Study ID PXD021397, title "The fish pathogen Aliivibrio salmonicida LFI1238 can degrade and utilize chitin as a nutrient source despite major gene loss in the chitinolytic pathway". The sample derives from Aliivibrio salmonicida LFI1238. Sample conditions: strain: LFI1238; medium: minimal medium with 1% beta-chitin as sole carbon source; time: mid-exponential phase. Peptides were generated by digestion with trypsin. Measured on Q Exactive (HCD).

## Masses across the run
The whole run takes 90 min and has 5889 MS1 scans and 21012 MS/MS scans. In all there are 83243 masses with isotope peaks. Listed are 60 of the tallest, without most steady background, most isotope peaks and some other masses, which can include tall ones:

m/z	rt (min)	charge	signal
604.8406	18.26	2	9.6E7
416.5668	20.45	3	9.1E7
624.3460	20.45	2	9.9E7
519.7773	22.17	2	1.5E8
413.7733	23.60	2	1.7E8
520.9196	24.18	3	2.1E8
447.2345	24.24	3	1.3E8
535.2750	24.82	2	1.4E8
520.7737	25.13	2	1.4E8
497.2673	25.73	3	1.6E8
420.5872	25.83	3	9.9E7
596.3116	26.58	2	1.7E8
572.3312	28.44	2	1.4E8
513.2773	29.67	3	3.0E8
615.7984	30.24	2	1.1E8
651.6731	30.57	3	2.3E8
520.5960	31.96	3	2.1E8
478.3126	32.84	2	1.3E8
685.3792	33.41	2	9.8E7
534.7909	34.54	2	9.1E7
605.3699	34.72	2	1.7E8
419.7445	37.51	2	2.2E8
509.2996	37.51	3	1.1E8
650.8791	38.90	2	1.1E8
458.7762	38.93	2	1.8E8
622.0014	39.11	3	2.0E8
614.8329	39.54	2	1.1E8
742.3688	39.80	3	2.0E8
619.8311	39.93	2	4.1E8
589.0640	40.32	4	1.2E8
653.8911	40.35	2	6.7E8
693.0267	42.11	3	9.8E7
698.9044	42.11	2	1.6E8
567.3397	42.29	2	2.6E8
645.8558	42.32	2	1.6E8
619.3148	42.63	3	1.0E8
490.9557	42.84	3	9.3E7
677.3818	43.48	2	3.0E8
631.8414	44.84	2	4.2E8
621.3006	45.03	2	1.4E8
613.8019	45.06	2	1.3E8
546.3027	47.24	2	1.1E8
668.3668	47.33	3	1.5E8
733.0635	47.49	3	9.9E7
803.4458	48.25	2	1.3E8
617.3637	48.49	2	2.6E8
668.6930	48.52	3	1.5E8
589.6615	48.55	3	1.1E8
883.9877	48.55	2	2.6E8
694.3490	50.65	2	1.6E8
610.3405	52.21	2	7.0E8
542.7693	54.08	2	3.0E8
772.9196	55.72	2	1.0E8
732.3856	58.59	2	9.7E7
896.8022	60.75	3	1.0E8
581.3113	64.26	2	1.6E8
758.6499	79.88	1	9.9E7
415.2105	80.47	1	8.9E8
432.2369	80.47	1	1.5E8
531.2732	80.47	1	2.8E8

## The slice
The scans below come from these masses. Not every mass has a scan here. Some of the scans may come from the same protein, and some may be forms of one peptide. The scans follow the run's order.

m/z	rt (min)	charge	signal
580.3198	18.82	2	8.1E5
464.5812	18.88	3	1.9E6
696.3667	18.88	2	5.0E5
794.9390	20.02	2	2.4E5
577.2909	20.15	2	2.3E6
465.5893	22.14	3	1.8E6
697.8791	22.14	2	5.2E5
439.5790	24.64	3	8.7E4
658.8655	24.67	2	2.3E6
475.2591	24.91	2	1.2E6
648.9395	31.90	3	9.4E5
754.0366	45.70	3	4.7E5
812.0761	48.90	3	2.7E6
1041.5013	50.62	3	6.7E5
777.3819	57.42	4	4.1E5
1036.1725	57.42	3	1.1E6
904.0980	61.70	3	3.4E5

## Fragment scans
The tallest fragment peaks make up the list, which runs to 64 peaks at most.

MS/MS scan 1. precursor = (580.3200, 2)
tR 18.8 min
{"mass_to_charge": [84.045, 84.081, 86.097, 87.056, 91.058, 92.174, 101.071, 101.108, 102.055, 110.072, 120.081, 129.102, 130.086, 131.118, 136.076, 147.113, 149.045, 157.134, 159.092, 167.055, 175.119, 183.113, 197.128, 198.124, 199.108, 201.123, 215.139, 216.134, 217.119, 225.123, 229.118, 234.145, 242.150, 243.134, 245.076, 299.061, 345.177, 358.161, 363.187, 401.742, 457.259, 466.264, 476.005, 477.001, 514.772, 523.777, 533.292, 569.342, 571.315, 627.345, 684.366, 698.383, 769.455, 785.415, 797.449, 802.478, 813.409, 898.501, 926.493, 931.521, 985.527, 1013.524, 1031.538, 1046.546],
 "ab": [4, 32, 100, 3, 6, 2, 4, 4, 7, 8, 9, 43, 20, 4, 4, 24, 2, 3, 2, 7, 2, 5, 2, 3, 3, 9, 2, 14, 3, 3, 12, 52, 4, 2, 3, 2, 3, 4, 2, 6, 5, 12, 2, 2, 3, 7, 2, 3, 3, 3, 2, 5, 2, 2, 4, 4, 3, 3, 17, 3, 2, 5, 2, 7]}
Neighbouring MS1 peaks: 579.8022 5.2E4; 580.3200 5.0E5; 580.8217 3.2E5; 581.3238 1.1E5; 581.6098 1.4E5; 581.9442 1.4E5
Fragment annotation: [(84.045, "Imm-E-H2O"), (84.081, "Imm-K-NH3"), (86.097, "Imm-L/I"), (101.108, "Imm-K"), (102.055, "Imm-E"), (129.102, "y1-H2O"), (130.086, "y1-NH3"), (147.113, "y1"), (201.123, "a2"), (215.139, "int. EL-CO"), (216.134, "y2-H2O"), (217.119, "y2-NH3"), (225.123, "int. EL-H2O"), (229.118, "b2"), (234.145, "y2"), (243.134, "int. EL"), (245.076, "int. DE"), (345.177, "y3-H2O"), (358.161, "b3"), (363.187, "y3"), (401.742, "y7^2"), (457.259, "y8-H2O^2"), (466.264, "y8^2"), (514.772, "y9-H2O^2"), (523.777, "y9^2"), (533.292, "y5"), (571.315, "p-H2O^2"), (627.345, "b5"), (684.366, "b6"), (769.455, "a7"), (797.449, "b7"), (802.478, "y7"), (898.501, "a8"), (926.493, "b8"), (931.521, "y8"), (985.527, "a9"), (1013.524, "b9"), (1046.546, "y9")]
Peptide call: IDELRGLESK
Reliability: high, 99%
Other contenders: -

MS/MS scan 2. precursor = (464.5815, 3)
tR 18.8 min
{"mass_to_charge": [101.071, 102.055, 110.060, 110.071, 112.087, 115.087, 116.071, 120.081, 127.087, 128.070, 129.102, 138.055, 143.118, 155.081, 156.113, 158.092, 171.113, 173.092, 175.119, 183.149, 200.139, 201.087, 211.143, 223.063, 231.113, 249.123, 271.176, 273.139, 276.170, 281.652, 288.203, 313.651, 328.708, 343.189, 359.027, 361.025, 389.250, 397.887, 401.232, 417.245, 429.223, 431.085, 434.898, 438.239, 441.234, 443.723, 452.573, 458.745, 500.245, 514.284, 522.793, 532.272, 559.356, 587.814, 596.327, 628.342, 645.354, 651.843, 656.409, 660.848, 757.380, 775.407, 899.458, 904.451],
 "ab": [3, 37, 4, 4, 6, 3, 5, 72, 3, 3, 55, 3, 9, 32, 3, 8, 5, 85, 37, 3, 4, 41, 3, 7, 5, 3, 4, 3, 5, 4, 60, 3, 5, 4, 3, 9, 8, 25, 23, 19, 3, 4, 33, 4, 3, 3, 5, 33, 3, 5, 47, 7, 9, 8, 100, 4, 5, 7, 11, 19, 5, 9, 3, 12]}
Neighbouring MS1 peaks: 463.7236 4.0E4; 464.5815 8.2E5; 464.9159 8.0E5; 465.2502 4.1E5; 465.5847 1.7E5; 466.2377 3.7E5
Fragment annotation: [(102.055, "Imm-E"), (112.087, "Imm-R-NH3"), (120.081, "Imm-F"), (158.092, "y1-NH3"), (173.092, "a2"), (175.119, "y1"), (201.087, "b2"), (271.176, "y2-NH3"), (276.170, "int. FK"), (288.203, "y2"), (397.887, "y9^3"), (401.232, "y6^2"), (417.245, "y3"), (458.745, "y7^2"), (500.245, "int. DRID"), (514.284, "y8-NH3^2"), (522.793, "y8^2"), (532.272, "y4"), (587.814, "y9-NH3^2"), (596.327, "y9^2"), (645.354, "y5"), (651.843, "y10-H2O^2"), (660.848, "y10^2"), (899.458, "y7-NH3")]
Peptide call: AEFKDRIDELR
Reliability: high, 99%
Other contenders: -

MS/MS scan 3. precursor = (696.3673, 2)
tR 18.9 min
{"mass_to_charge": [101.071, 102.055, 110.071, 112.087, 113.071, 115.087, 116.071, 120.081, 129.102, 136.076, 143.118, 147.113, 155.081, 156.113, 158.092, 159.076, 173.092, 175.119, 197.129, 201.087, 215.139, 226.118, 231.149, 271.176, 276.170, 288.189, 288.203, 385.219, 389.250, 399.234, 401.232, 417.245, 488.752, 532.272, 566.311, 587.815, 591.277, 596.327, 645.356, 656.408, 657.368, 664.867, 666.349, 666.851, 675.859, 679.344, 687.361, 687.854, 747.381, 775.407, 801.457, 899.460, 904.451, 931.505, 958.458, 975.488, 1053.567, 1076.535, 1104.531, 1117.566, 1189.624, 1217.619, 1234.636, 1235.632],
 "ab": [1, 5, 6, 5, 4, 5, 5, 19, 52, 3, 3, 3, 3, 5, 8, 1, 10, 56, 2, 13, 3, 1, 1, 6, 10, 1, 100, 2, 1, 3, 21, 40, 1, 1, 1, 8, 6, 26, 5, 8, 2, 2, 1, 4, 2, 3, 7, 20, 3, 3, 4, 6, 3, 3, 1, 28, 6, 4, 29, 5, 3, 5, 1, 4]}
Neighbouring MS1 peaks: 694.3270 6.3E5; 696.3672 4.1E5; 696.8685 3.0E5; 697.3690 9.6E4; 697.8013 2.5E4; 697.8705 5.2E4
The same neutral mass as scan 2, at another charge and at about the same time. Shared peaks include that scan's b2, y1, y2, y3, y4, y5, y6^2 and y9^2.
Fragment annotation: [(102.055, "Imm-E"), (112.087, "Imm-R-NH3"), (120.081, "Imm-F"), (158.092, "y1-NH3"), (173.092, "a2"), (175.119, "y1"), (201.087, "b2"), (271.176, "y2-NH3"), (288.203, "y2"), (385.219, "int. DRI"), (399.234, "y3-H2O"), (401.232, "y6^2"), (417.245, "y3"), (532.272, "y4"), (587.815, "y9-NH3^2"), (591.277, "b5"), (596.327, "y9^2"), (645.356, "y5"), (687.361, "p-H2O^2"), (687.854, "p-NH3^2"), (747.381, "b6"), (801.457, "y6"), (899.460, "y7-NH3"), (958.458, "b8-NH3"), (975.488, "b8"), (1076.535, "a9"), (1104.531, "b9"), (1189.624, "a10"), (1217.619, "b10")]
Peptide call: AEFKDRIDELR
Reliability: high, 99%
Other contenders: -
Another precursor seems to contribute: FKGEM[Oxidation]QPGITLR (2+, m/z 696.87): b2 276.170, y3 389.250, y6 656.408, y8 931.505, y10 1117.566

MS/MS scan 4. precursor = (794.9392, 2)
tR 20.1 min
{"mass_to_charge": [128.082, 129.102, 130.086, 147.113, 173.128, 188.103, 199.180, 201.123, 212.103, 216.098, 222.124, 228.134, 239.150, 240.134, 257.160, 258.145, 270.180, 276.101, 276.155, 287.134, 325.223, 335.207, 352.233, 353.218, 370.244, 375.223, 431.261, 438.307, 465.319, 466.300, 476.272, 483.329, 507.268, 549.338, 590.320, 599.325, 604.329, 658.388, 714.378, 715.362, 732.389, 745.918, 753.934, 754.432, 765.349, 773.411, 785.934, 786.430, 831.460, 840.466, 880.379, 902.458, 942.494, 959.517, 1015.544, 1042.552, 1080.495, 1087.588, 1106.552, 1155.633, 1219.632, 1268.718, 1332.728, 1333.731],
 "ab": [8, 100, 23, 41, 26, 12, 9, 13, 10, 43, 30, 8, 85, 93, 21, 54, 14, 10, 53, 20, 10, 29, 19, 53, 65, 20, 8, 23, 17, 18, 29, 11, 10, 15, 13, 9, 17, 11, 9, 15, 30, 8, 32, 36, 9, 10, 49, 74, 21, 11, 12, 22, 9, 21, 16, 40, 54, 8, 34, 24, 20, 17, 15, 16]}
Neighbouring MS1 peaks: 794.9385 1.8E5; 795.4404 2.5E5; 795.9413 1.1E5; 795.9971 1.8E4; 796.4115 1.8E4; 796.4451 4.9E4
Fragment annotation: [(129.102, "y1-H2O"), (130.086, "y1-NH3"), (147.113, "y1"), (173.128, "int. TV-CO"), (201.123, "int. TV"), (228.134, "int. QV"), (239.150, "b2-H2O"), (240.134, "b2-NH3"), (257.160, "b2"), (258.145, "y2-H2O"), (276.101, "int. M[Oxidation]Q"), (276.155, "y2"), (352.233, "b3-H2O"), (353.218, "b3-NH3"), (370.244, "b3"), (375.223, "y3"), (465.319, "b4-H2O"), (466.300, "b4-NH3"), (476.272, "y4"), (483.329, "b4"), (604.329, "y5"), (714.378, "y6-H2O"), (715.362, "y6-NH3"), (732.389, "y6"), (785.934, "p-H2O^2"), (786.430, "p-NH3^2"), (831.460, "y7"), (840.466, "b7-NH3"), (942.494, "y8-NH3"), (959.517, "y8"), (1042.552, "y9-CH4SO"), (1106.552, "y9"), (1155.633, "y10-CH4SO"), (1219.632, "y10"), (1268.718, "y11-CH4SO"), (1332.728, "y11"), (1333.731, "y11 iso1")]
Peptide call: QKLIM[Oxidation]QVQQTVEK
Reliability: high, 99%
Other contenders: -

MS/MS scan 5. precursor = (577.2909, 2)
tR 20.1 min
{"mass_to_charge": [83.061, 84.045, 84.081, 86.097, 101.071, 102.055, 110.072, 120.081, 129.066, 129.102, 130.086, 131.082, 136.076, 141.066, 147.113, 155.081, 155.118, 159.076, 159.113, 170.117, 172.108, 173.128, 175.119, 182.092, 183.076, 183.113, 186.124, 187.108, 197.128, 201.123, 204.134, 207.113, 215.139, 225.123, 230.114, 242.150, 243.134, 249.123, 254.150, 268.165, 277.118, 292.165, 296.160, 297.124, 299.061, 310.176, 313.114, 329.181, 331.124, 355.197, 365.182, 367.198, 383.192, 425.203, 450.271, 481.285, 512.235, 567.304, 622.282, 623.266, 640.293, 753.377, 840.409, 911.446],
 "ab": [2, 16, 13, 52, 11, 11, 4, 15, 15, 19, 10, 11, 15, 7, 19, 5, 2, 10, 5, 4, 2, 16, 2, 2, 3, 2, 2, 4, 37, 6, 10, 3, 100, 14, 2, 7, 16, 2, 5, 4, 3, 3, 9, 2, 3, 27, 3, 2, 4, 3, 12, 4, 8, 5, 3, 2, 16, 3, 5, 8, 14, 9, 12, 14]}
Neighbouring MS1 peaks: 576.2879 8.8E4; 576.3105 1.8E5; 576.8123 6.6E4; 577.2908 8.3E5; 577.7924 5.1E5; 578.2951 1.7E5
Fragment annotation: [(84.045, "Imm-E-H2O"), (84.081, "Imm-K-NH3"), (86.097, "Imm-L/I"), (101.071, "Imm-Q"), (102.055, "a1"), (129.102, "y1-H2O"), (130.086, "y1-NH3"), (131.082, "int. AS-CO"), (136.076, "Imm-Y"), (141.066, "int. AS-H2O"), (147.113, "y1"), (159.076, "int. AS"), (173.128, "int. SL-CO"), (183.113, "int. SL-H2O"), (201.123, "int. SL"), (215.139, "a2"), (225.123, "b2-H2O"), (242.150, "int. LQ"), (243.134, "b2"), (292.165, "y2-H2O"), (296.160, "b3-H2O"), (310.176, "y2"), (313.114, "int. QSD-H2O"), (329.181, "int. SLQ"), (331.124, "int. QSD"), (383.192, "b4-H2O"), (425.203, "y3"), (512.235, "y4"), (622.282, "y5-H2O"), (623.266, "y5-NH3"), (640.293, "y5"), (753.377, "y6"), (840.409, "y7"), (911.446, "y8")]
Peptide call: EIASLQSDYK
Reliability: high, 99%
Other contenders: -

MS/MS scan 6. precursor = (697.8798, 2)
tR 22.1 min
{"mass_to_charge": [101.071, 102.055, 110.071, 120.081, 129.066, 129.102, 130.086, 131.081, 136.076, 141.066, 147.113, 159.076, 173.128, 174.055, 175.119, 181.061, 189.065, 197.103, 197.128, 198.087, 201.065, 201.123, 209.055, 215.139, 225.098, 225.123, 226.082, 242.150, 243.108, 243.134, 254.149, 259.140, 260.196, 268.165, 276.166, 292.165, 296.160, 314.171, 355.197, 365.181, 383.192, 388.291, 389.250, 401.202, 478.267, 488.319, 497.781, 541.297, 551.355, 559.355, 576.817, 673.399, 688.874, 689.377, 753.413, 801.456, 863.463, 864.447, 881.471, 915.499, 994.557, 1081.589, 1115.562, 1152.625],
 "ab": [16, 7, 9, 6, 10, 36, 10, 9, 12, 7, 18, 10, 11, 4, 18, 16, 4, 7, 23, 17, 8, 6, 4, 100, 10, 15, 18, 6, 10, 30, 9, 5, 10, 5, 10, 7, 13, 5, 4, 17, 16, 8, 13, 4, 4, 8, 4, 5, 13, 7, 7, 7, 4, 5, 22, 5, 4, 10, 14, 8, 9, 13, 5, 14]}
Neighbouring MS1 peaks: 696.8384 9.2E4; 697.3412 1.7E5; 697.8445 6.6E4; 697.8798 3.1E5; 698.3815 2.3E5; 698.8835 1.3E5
Relative to scan 5, the neutral mass is about 241.18 Da heavier. Recurring here: that scan's b2 and y1. Shifted by that mass: scan 5's y2 to 551.355 (y4 here), y4 to 753.413 (y6 here), y5 to 881.471 (y7 here), y6 to 994.557 (y8 here), y7 to 1081.589 (y9 here).
Fragment annotation: [(101.071, "Imm-Q"), (102.055, "a1"), (129.102, "y1-H2O"), (130.086, "y1-NH3"), (131.081, "int. AS-CO"), (136.076, "Imm-Y"), (141.066, "int. AS-H2O"), (147.113, "y1"), (159.076, "int. AS"), (173.128, "int. SL-CO"), (201.123, "int. SL"), (215.139, "a2"), (225.123, "b2-H2O"), (242.150, "int. LQ"), (243.134, "b2"), (260.196, "y2"), (292.165, "int. YK"), (296.160, "b3-H2O"), (314.171, "b3"), (383.192, "b4-H2O"), (388.291, "y3"), (401.202, "b4"), (497.781, "y8^2"), (541.297, "y9^2"), (551.355, "y4"), (576.817, "y10^2"), (688.874, "p-H2O^2"), (689.377, "p-H2O^2 iso1"), (753.413, "y6"), (863.463, "y7-H2O"), (864.447, "y7-NH3"), (881.471, "y7"), (994.557, "y8"), (1081.589, "y9"), (1152.625, "y10")]
Peptide call: EIASLQSDYKLK
Reliability: high, 99%
Other contenders: -

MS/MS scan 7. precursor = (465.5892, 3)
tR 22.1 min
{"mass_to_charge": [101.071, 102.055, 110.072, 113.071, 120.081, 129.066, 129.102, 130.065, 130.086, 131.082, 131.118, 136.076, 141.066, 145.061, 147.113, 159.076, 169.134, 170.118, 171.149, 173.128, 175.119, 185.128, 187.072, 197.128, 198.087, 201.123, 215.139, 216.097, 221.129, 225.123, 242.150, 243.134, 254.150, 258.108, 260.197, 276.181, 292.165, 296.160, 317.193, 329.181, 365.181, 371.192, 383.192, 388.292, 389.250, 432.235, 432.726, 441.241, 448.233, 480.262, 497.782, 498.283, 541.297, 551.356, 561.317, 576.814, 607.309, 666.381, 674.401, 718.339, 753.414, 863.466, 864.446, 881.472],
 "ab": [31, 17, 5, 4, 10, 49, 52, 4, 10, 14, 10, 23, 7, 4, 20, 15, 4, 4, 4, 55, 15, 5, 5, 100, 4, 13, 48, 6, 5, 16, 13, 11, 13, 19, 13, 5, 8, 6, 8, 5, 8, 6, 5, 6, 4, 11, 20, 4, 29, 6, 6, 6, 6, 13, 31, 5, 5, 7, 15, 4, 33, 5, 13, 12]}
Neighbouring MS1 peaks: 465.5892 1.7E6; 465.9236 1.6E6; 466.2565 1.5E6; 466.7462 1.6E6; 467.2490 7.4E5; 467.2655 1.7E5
Same neutral mass as scan 6, at another charge and at about the same time. Shared peaks include that scan's y2, y3, y4, y6, y7, y8^2, y9^2 and y10^2.
Fragment annotation: [(101.071, "Imm-Q"), (102.055, "a1"), (129.102, "y1-H2O"), (130.086, "y1-NH3"), (136.076, "Imm-Y"), (147.113, "y1"), (215.139, "a2"), (225.123, "b2-H2O"), (243.134, "b2"), (260.197, "y2"), (276.181, "y4^2"), (296.160, "b3-H2O"), (329.181, "int. SLQ"), (383.192, "b4-H2O"), (388.292, "y3"), (432.235, "y7-H2O^2"), (432.726, "y7-NH3^2"), (441.241, "y7^2"), (497.782, "y8^2"), (498.283, "y8^2 iso1"), (541.297, "y9^2"), (551.356, "y4"), (576.814, "y10^2"), (666.381, "y5"), (753.414, "y6"), (863.466, "y7-H2O"), (864.446, "y7-NH3"), (881.472, "y7")]
Peptide call: EIASLQSDYKLK
Reliability: high, 99%
Other contenders: -

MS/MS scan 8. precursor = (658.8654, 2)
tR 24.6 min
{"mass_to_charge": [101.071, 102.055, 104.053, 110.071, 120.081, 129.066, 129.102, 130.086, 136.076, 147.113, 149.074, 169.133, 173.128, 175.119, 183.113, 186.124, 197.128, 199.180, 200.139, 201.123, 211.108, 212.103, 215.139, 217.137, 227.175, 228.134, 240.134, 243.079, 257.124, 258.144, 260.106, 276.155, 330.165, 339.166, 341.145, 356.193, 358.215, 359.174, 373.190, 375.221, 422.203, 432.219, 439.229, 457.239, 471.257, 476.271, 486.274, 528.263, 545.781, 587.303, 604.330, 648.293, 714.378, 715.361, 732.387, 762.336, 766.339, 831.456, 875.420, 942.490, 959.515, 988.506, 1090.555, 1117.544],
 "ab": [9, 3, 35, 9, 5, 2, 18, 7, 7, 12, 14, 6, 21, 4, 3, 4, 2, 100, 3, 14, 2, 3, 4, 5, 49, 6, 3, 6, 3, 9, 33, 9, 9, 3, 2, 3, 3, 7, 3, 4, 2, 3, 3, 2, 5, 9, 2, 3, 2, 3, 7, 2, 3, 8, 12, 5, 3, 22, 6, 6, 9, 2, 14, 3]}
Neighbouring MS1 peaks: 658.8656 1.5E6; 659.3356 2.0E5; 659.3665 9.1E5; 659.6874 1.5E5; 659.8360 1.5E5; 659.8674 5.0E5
Against scan 4, the neutral mass is about 272.15 Da lighter. Recurring here: scan 4's y1, y2, y3, y4, y5, y6, y7 and y8.
Fragment annotation: [(101.071, "Imm-Q"), (102.055, "Imm-E"), (104.053, "Imm-M"), (129.102, "y1-H2O"), (130.086, "y1-NH3"), (147.113, "y1"), (199.180, "a2"), (200.139, "int. QV-CO"), (227.175, "b2"), (228.134, "int. QV"), (257.124, "int. QQ"), (258.144, "y2-H2O"), (260.106, "int. MQ"), (276.155, "y2"), (356.193, "int. QVQ"), (358.215, "b3"), (359.174, "int. MQV"), (373.190, "int. IMQ"), (375.221, "y3"), (457.239, "int. VQQT"), (471.257, "y8-H2O^2"), (476.271, "y4"), (486.274, "b4"), (545.781, "y9^2"), (587.303, "y5-NH3"), (604.330, "y5"), (714.378, "y6-H2O"), (715.361, "y6-NH3"), (732.387, "y6"), (831.456, "y7"), (959.515, "y8"), (1090.555, "y9")]
Peptide call: LIMQVQQTVEK
Reliability: high, 99%
Other contenders: -
Another precursor seems to contribute: TVEILNTDAEGR (2+, m/z 659.34): y1 175.119, b2 201.123, b3 330.165, y4 432.219, y6 648.293, y7 762.336, y8 875.420, y9 988.506, y10 1117.544

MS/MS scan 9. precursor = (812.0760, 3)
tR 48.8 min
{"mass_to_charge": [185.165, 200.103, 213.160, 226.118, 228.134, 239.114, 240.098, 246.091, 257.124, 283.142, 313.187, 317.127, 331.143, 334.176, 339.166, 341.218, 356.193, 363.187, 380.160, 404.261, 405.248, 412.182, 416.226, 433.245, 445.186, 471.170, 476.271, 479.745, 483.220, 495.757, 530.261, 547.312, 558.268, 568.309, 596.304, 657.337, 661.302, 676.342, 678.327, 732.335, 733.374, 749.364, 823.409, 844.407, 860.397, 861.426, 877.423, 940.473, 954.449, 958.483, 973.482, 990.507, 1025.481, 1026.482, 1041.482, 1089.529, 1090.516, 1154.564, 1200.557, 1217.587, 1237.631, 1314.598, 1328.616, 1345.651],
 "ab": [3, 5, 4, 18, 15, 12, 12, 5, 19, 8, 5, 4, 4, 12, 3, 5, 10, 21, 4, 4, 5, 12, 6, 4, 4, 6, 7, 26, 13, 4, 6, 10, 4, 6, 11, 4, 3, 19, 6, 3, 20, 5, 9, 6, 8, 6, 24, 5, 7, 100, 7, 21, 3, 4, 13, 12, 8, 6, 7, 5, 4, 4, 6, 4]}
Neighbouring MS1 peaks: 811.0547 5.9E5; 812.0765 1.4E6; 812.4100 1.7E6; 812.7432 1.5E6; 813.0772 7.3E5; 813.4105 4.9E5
Fragment annotation: [(185.165, "int. IV-CO"), (200.103, "int. AQ"), (213.160, "int. IV"), (226.118, "int. PQ"), (228.134, "int. VQ"), (246.091, "int. NM"), (257.124, "int. QQ"), (283.142, "int. PQG"), (313.187, "int. AQI"), (317.127, "int. NMA"), (331.143, "int. MAQ"), (334.176, "b3"), (341.218, "int. QIV"), (356.193, "int. VQQ"), (363.187, "y3"), (405.248, "a4"), (412.182, "int. PQGE"), (433.245, "b4"), (445.186, "int. NMAQ"), (476.271, "y4"), (479.745, "y9^2"), (483.220, "int. PQGEA"), (530.261, "b5-NH3"), (547.312, "y5"), (596.304, "int. PQGEAI"), (661.302, "b6-NH3"), (678.327, "b6"), (732.335, "b7-NH3"), (733.374, "y7"), (749.364, "b7"), (844.407, "y8-NH3"), (860.397, "b8-NH3"), (861.426, "y8"), (877.423, "b8"), (940.473, "y9-H2O"), (958.483, "y9"), (973.482, "b9-NH3"), (990.507, "b9"), (1089.529, "y10"), (1200.557, "y11-NH3"), (1217.587, "y11"), (1328.616, "y12-NH3"), (1345.651, "y12")]
Peptide call: IGYVNMAQIVQQMPQGEAISEK
Reliability: high, 99%
Other contenders: -
Another precursor seems to contribute: FYC[Carbamidomethyl]LSMFPYPSGR (2+, m/z 812.87): y4 416.226, b3 471.170, y6 676.342, y7 823.409, y8 954.449, y9 1041.482, y10 1154.564, y11 1314.598

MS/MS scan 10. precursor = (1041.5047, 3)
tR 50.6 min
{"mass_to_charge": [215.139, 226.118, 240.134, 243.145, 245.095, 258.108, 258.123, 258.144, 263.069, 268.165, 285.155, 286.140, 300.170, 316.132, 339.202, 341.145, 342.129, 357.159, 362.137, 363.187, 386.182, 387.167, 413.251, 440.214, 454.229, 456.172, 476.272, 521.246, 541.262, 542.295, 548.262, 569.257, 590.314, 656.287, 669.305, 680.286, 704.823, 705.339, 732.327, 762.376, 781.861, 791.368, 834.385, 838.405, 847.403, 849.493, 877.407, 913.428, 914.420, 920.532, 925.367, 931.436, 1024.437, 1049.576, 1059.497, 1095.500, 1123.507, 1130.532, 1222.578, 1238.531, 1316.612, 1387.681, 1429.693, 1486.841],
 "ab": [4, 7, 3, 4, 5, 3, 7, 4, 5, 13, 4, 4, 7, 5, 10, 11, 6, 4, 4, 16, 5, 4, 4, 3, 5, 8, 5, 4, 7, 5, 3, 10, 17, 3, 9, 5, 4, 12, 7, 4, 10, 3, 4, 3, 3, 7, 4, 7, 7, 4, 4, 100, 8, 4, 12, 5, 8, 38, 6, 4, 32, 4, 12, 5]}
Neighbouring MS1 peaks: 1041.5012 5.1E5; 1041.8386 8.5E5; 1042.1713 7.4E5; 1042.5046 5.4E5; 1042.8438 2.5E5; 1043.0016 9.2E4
Fragment annotation: [(215.139, "int. TL"), (226.118, "int. QP"), (243.145, "int. NK"), (258.108, "int. DAA"), (258.123, "int. WA"), (258.144, "y2-H2O"), (263.069, "int. DM[Oxidation]"), (285.155, "b3"), (286.140, "int. VDA"), (300.170, "int. LW"), (342.129, "int. PED"), (362.137, "int. DM[Oxidation]V"), (363.187, "y3"), (386.182, "int. WAQ"), (413.251, "b4"), (456.172, "int. PEDN"), (476.272, "y4"), (521.246, "y9-H2O^2"), (542.295, "b5"), (569.257, "int. PEDNL"), (590.314, "y5"), (656.287, "int. PEDNLS"), (669.305, "b12^2"), (704.823, "b13^2"), (705.339, "y6"), (762.376, "b7"), (781.861, "b15-H2O^2"), (834.385, "y7"), (838.405, "b16-H2O^2"), (847.403, "b16^2"), (877.407, "b8"), (913.428, "y8-H2O"), (931.436, "y8"), (1024.437, "b9"), (1059.497, "y9"), (1123.507, "b10"), (1130.532, "y10"), (1222.578, "b11"), (1316.612, "y11"), (1429.693, "y12")]
Peptide call: VANKEGYDM[Oxidation]VVDAATLLWAQPEDNLSEK
Reliability: high, 99%
Other contenders: -

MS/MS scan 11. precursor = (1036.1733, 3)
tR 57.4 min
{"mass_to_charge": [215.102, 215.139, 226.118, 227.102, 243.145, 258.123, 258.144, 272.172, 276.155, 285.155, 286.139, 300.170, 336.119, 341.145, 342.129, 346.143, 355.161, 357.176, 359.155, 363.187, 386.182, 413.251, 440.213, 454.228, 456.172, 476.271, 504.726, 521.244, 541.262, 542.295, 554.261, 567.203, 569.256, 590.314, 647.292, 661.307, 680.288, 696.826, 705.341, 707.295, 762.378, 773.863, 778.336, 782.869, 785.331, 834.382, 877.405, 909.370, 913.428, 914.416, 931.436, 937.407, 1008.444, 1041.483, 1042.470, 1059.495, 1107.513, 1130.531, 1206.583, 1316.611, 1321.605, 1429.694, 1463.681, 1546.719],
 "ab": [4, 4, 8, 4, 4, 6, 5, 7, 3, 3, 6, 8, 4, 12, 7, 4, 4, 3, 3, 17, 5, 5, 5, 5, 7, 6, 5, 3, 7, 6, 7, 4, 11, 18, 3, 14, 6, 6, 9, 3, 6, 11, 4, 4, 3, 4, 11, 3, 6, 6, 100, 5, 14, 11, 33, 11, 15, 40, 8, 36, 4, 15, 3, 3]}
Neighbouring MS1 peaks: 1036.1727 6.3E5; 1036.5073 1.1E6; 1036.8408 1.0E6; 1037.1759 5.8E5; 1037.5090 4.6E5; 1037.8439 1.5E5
Compared with scan 10, this peptide measures about 15.99 Da lighter. Shared peaks include scan 10's y5, y6, y7, y8, y9, y10, y11 and y12. Shifted by that mass, divided by the ion's charge: that scan's b9 to 1008.444, b10 to 1107.513, b11 to 1206.583, b12^2 to 661.307, b13^2 to 696.826.
Fragment annotation: [(215.102, "int. VD"), (215.139, "int. TL"), (226.118, "int. QP"), (227.102, "int. PE"), (243.145, "int. NK"), (258.123, "int. WA"), (258.144, "y2-H2O"), (276.155, "y2"), (285.155, "b3"), (286.139, "int. VDA"), (300.170, "int. LW"), (336.119, "int. GYD"), (342.129, "int. PED"), (346.143, "int. DMV"), (355.161, "int. QPE"), (357.176, "int. VDAA"), (359.155, "int. DAAT"), (363.187, "y3"), (386.182, "int. WAQ"), (413.251, "b4"), (456.172, "int. PEDN"), (476.271, "y4"), (504.726, "b9^2"), (521.244, "y9-H2O^2"), (542.295, "b5"), (554.261, "b10^2"), (569.256, "int. PEDNL"), (590.314, "y5"), (661.307, "b12^2"), (696.826, "b13^2"), (705.341, "y6"), (762.378, "b7"), (773.863, "b15-H2O^2"), (782.869, "b15^2"), (834.382, "y7"), (877.405, "b8"), (913.428, "y8-H2O"), (914.416, "y8-NH3"), (931.436, "y8"), (1008.444, "b9"), (1041.483, "y9-H2O"), (1042.470, "y9-NH3"), (1059.495, "y9"), (1107.513, "b10"), (1130.531, "y10"), (1206.583, "b11"), (1316.611, "y11"), (1321.605, "b12"), (1429.694, "y12"), (1463.681, "b14"), (1546.719, "b15-H2O")]
Peptide call: VANKEGYDMVVDAATLLWAQPEDNLSEK
Reliability: high, 99%
Other contenders: -

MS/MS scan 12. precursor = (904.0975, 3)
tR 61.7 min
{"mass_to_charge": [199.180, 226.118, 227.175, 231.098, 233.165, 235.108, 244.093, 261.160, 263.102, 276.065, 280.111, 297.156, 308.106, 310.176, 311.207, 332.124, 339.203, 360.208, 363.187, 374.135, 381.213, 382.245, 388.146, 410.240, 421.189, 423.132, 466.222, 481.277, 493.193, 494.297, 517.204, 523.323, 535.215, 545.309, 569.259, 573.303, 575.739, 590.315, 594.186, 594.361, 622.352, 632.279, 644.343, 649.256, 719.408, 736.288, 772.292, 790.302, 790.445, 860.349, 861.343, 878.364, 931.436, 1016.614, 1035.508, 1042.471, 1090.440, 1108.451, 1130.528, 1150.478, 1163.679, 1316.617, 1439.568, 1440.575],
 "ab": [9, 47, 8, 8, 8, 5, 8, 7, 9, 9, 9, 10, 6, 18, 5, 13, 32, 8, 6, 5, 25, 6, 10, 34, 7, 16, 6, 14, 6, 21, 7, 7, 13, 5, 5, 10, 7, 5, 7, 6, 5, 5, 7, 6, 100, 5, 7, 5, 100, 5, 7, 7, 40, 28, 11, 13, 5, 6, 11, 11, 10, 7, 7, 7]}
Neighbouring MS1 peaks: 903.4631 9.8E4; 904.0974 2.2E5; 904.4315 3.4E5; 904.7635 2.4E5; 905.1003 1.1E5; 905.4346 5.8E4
Relative to scan 10, this peptide measures about 412.22 Da lighter. Recurring here: scan 10's y3, y5, y8, y10 and y11.
Fragment annotation: [(332.124, "b3-H2O"), (363.187, "y3"), (466.222, "y8^2"), (590.315, "y5"), (594.186, "b5-H2O"), (931.436, "y8"), (1042.471, "y9-NH3"), (1130.528, "y10"), (1150.478, "b11-H2O"), (1316.617, "y11")]
Peptide call: EGYDM[Oxidation]VVDAATLLWAQPEDNLSEK
Reliability: low, 60%
Other contenders: -

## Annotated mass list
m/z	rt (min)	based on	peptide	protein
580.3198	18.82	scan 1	IDELRGLESK	Chaperone protein skp (B6EK48)
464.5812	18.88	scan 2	AEFKDRIDELR	Chaperone protein skp (B6EK48)
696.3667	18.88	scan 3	AEFKDRIDELR	Chaperone protein skp (B6EK48)
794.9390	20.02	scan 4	QKLIM[Oxidation]QVQQTVEK	Chaperone protein skp (B6EK48)
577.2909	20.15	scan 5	EIASLQSDYK	Chaperone protein skp (B6EK48)
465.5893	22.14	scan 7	EIASLQSDYKLK	Chaperone protein skp (B6EK48)
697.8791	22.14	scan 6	EIASLQSDYKLK	Chaperone protein skp (B6EK48)
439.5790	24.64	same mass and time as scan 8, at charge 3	LIMQVQQTVEK	Chaperone protein skp (B6EK48)
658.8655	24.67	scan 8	LIMQVQQTVEK	Chaperone protein skp (B6EK48)
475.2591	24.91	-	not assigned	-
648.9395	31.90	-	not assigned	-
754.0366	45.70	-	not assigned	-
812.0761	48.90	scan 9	IGYVNMAQIVQQMPQGEAISEK	Chaperone protein skp (B6EK48)
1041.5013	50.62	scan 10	VANKEGYDM[Oxidation]VVDAATLLWAQPEDNLSEK	Chaperone protein skp (B6EK48)
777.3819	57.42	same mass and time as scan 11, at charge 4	VANKEGYDMVVDAATLLWAQPEDNLSEK	Chaperone protein skp (B6EK48)
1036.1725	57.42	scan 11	VANKEGYDMVVDAATLLWAQPEDNLSEK	Chaperone protein skp (B6EK48)
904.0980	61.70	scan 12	EGYDM[Oxidation]VVDAATLLWAQPEDNLSEK (uncertain)	Chaperone protein skp (B6EK48), if the peptide is right

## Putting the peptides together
- Scans 1, 2, 3, 4, 5, 6, 7, 8, 9, 10 and 11: 8 peptides of Chaperone protein skp (VSAL_I2418, B6EK48). These scans cover residues 32-53, 56-71, 97-108 and 125-165 of its 171 residues. Scan 12 may belong here too.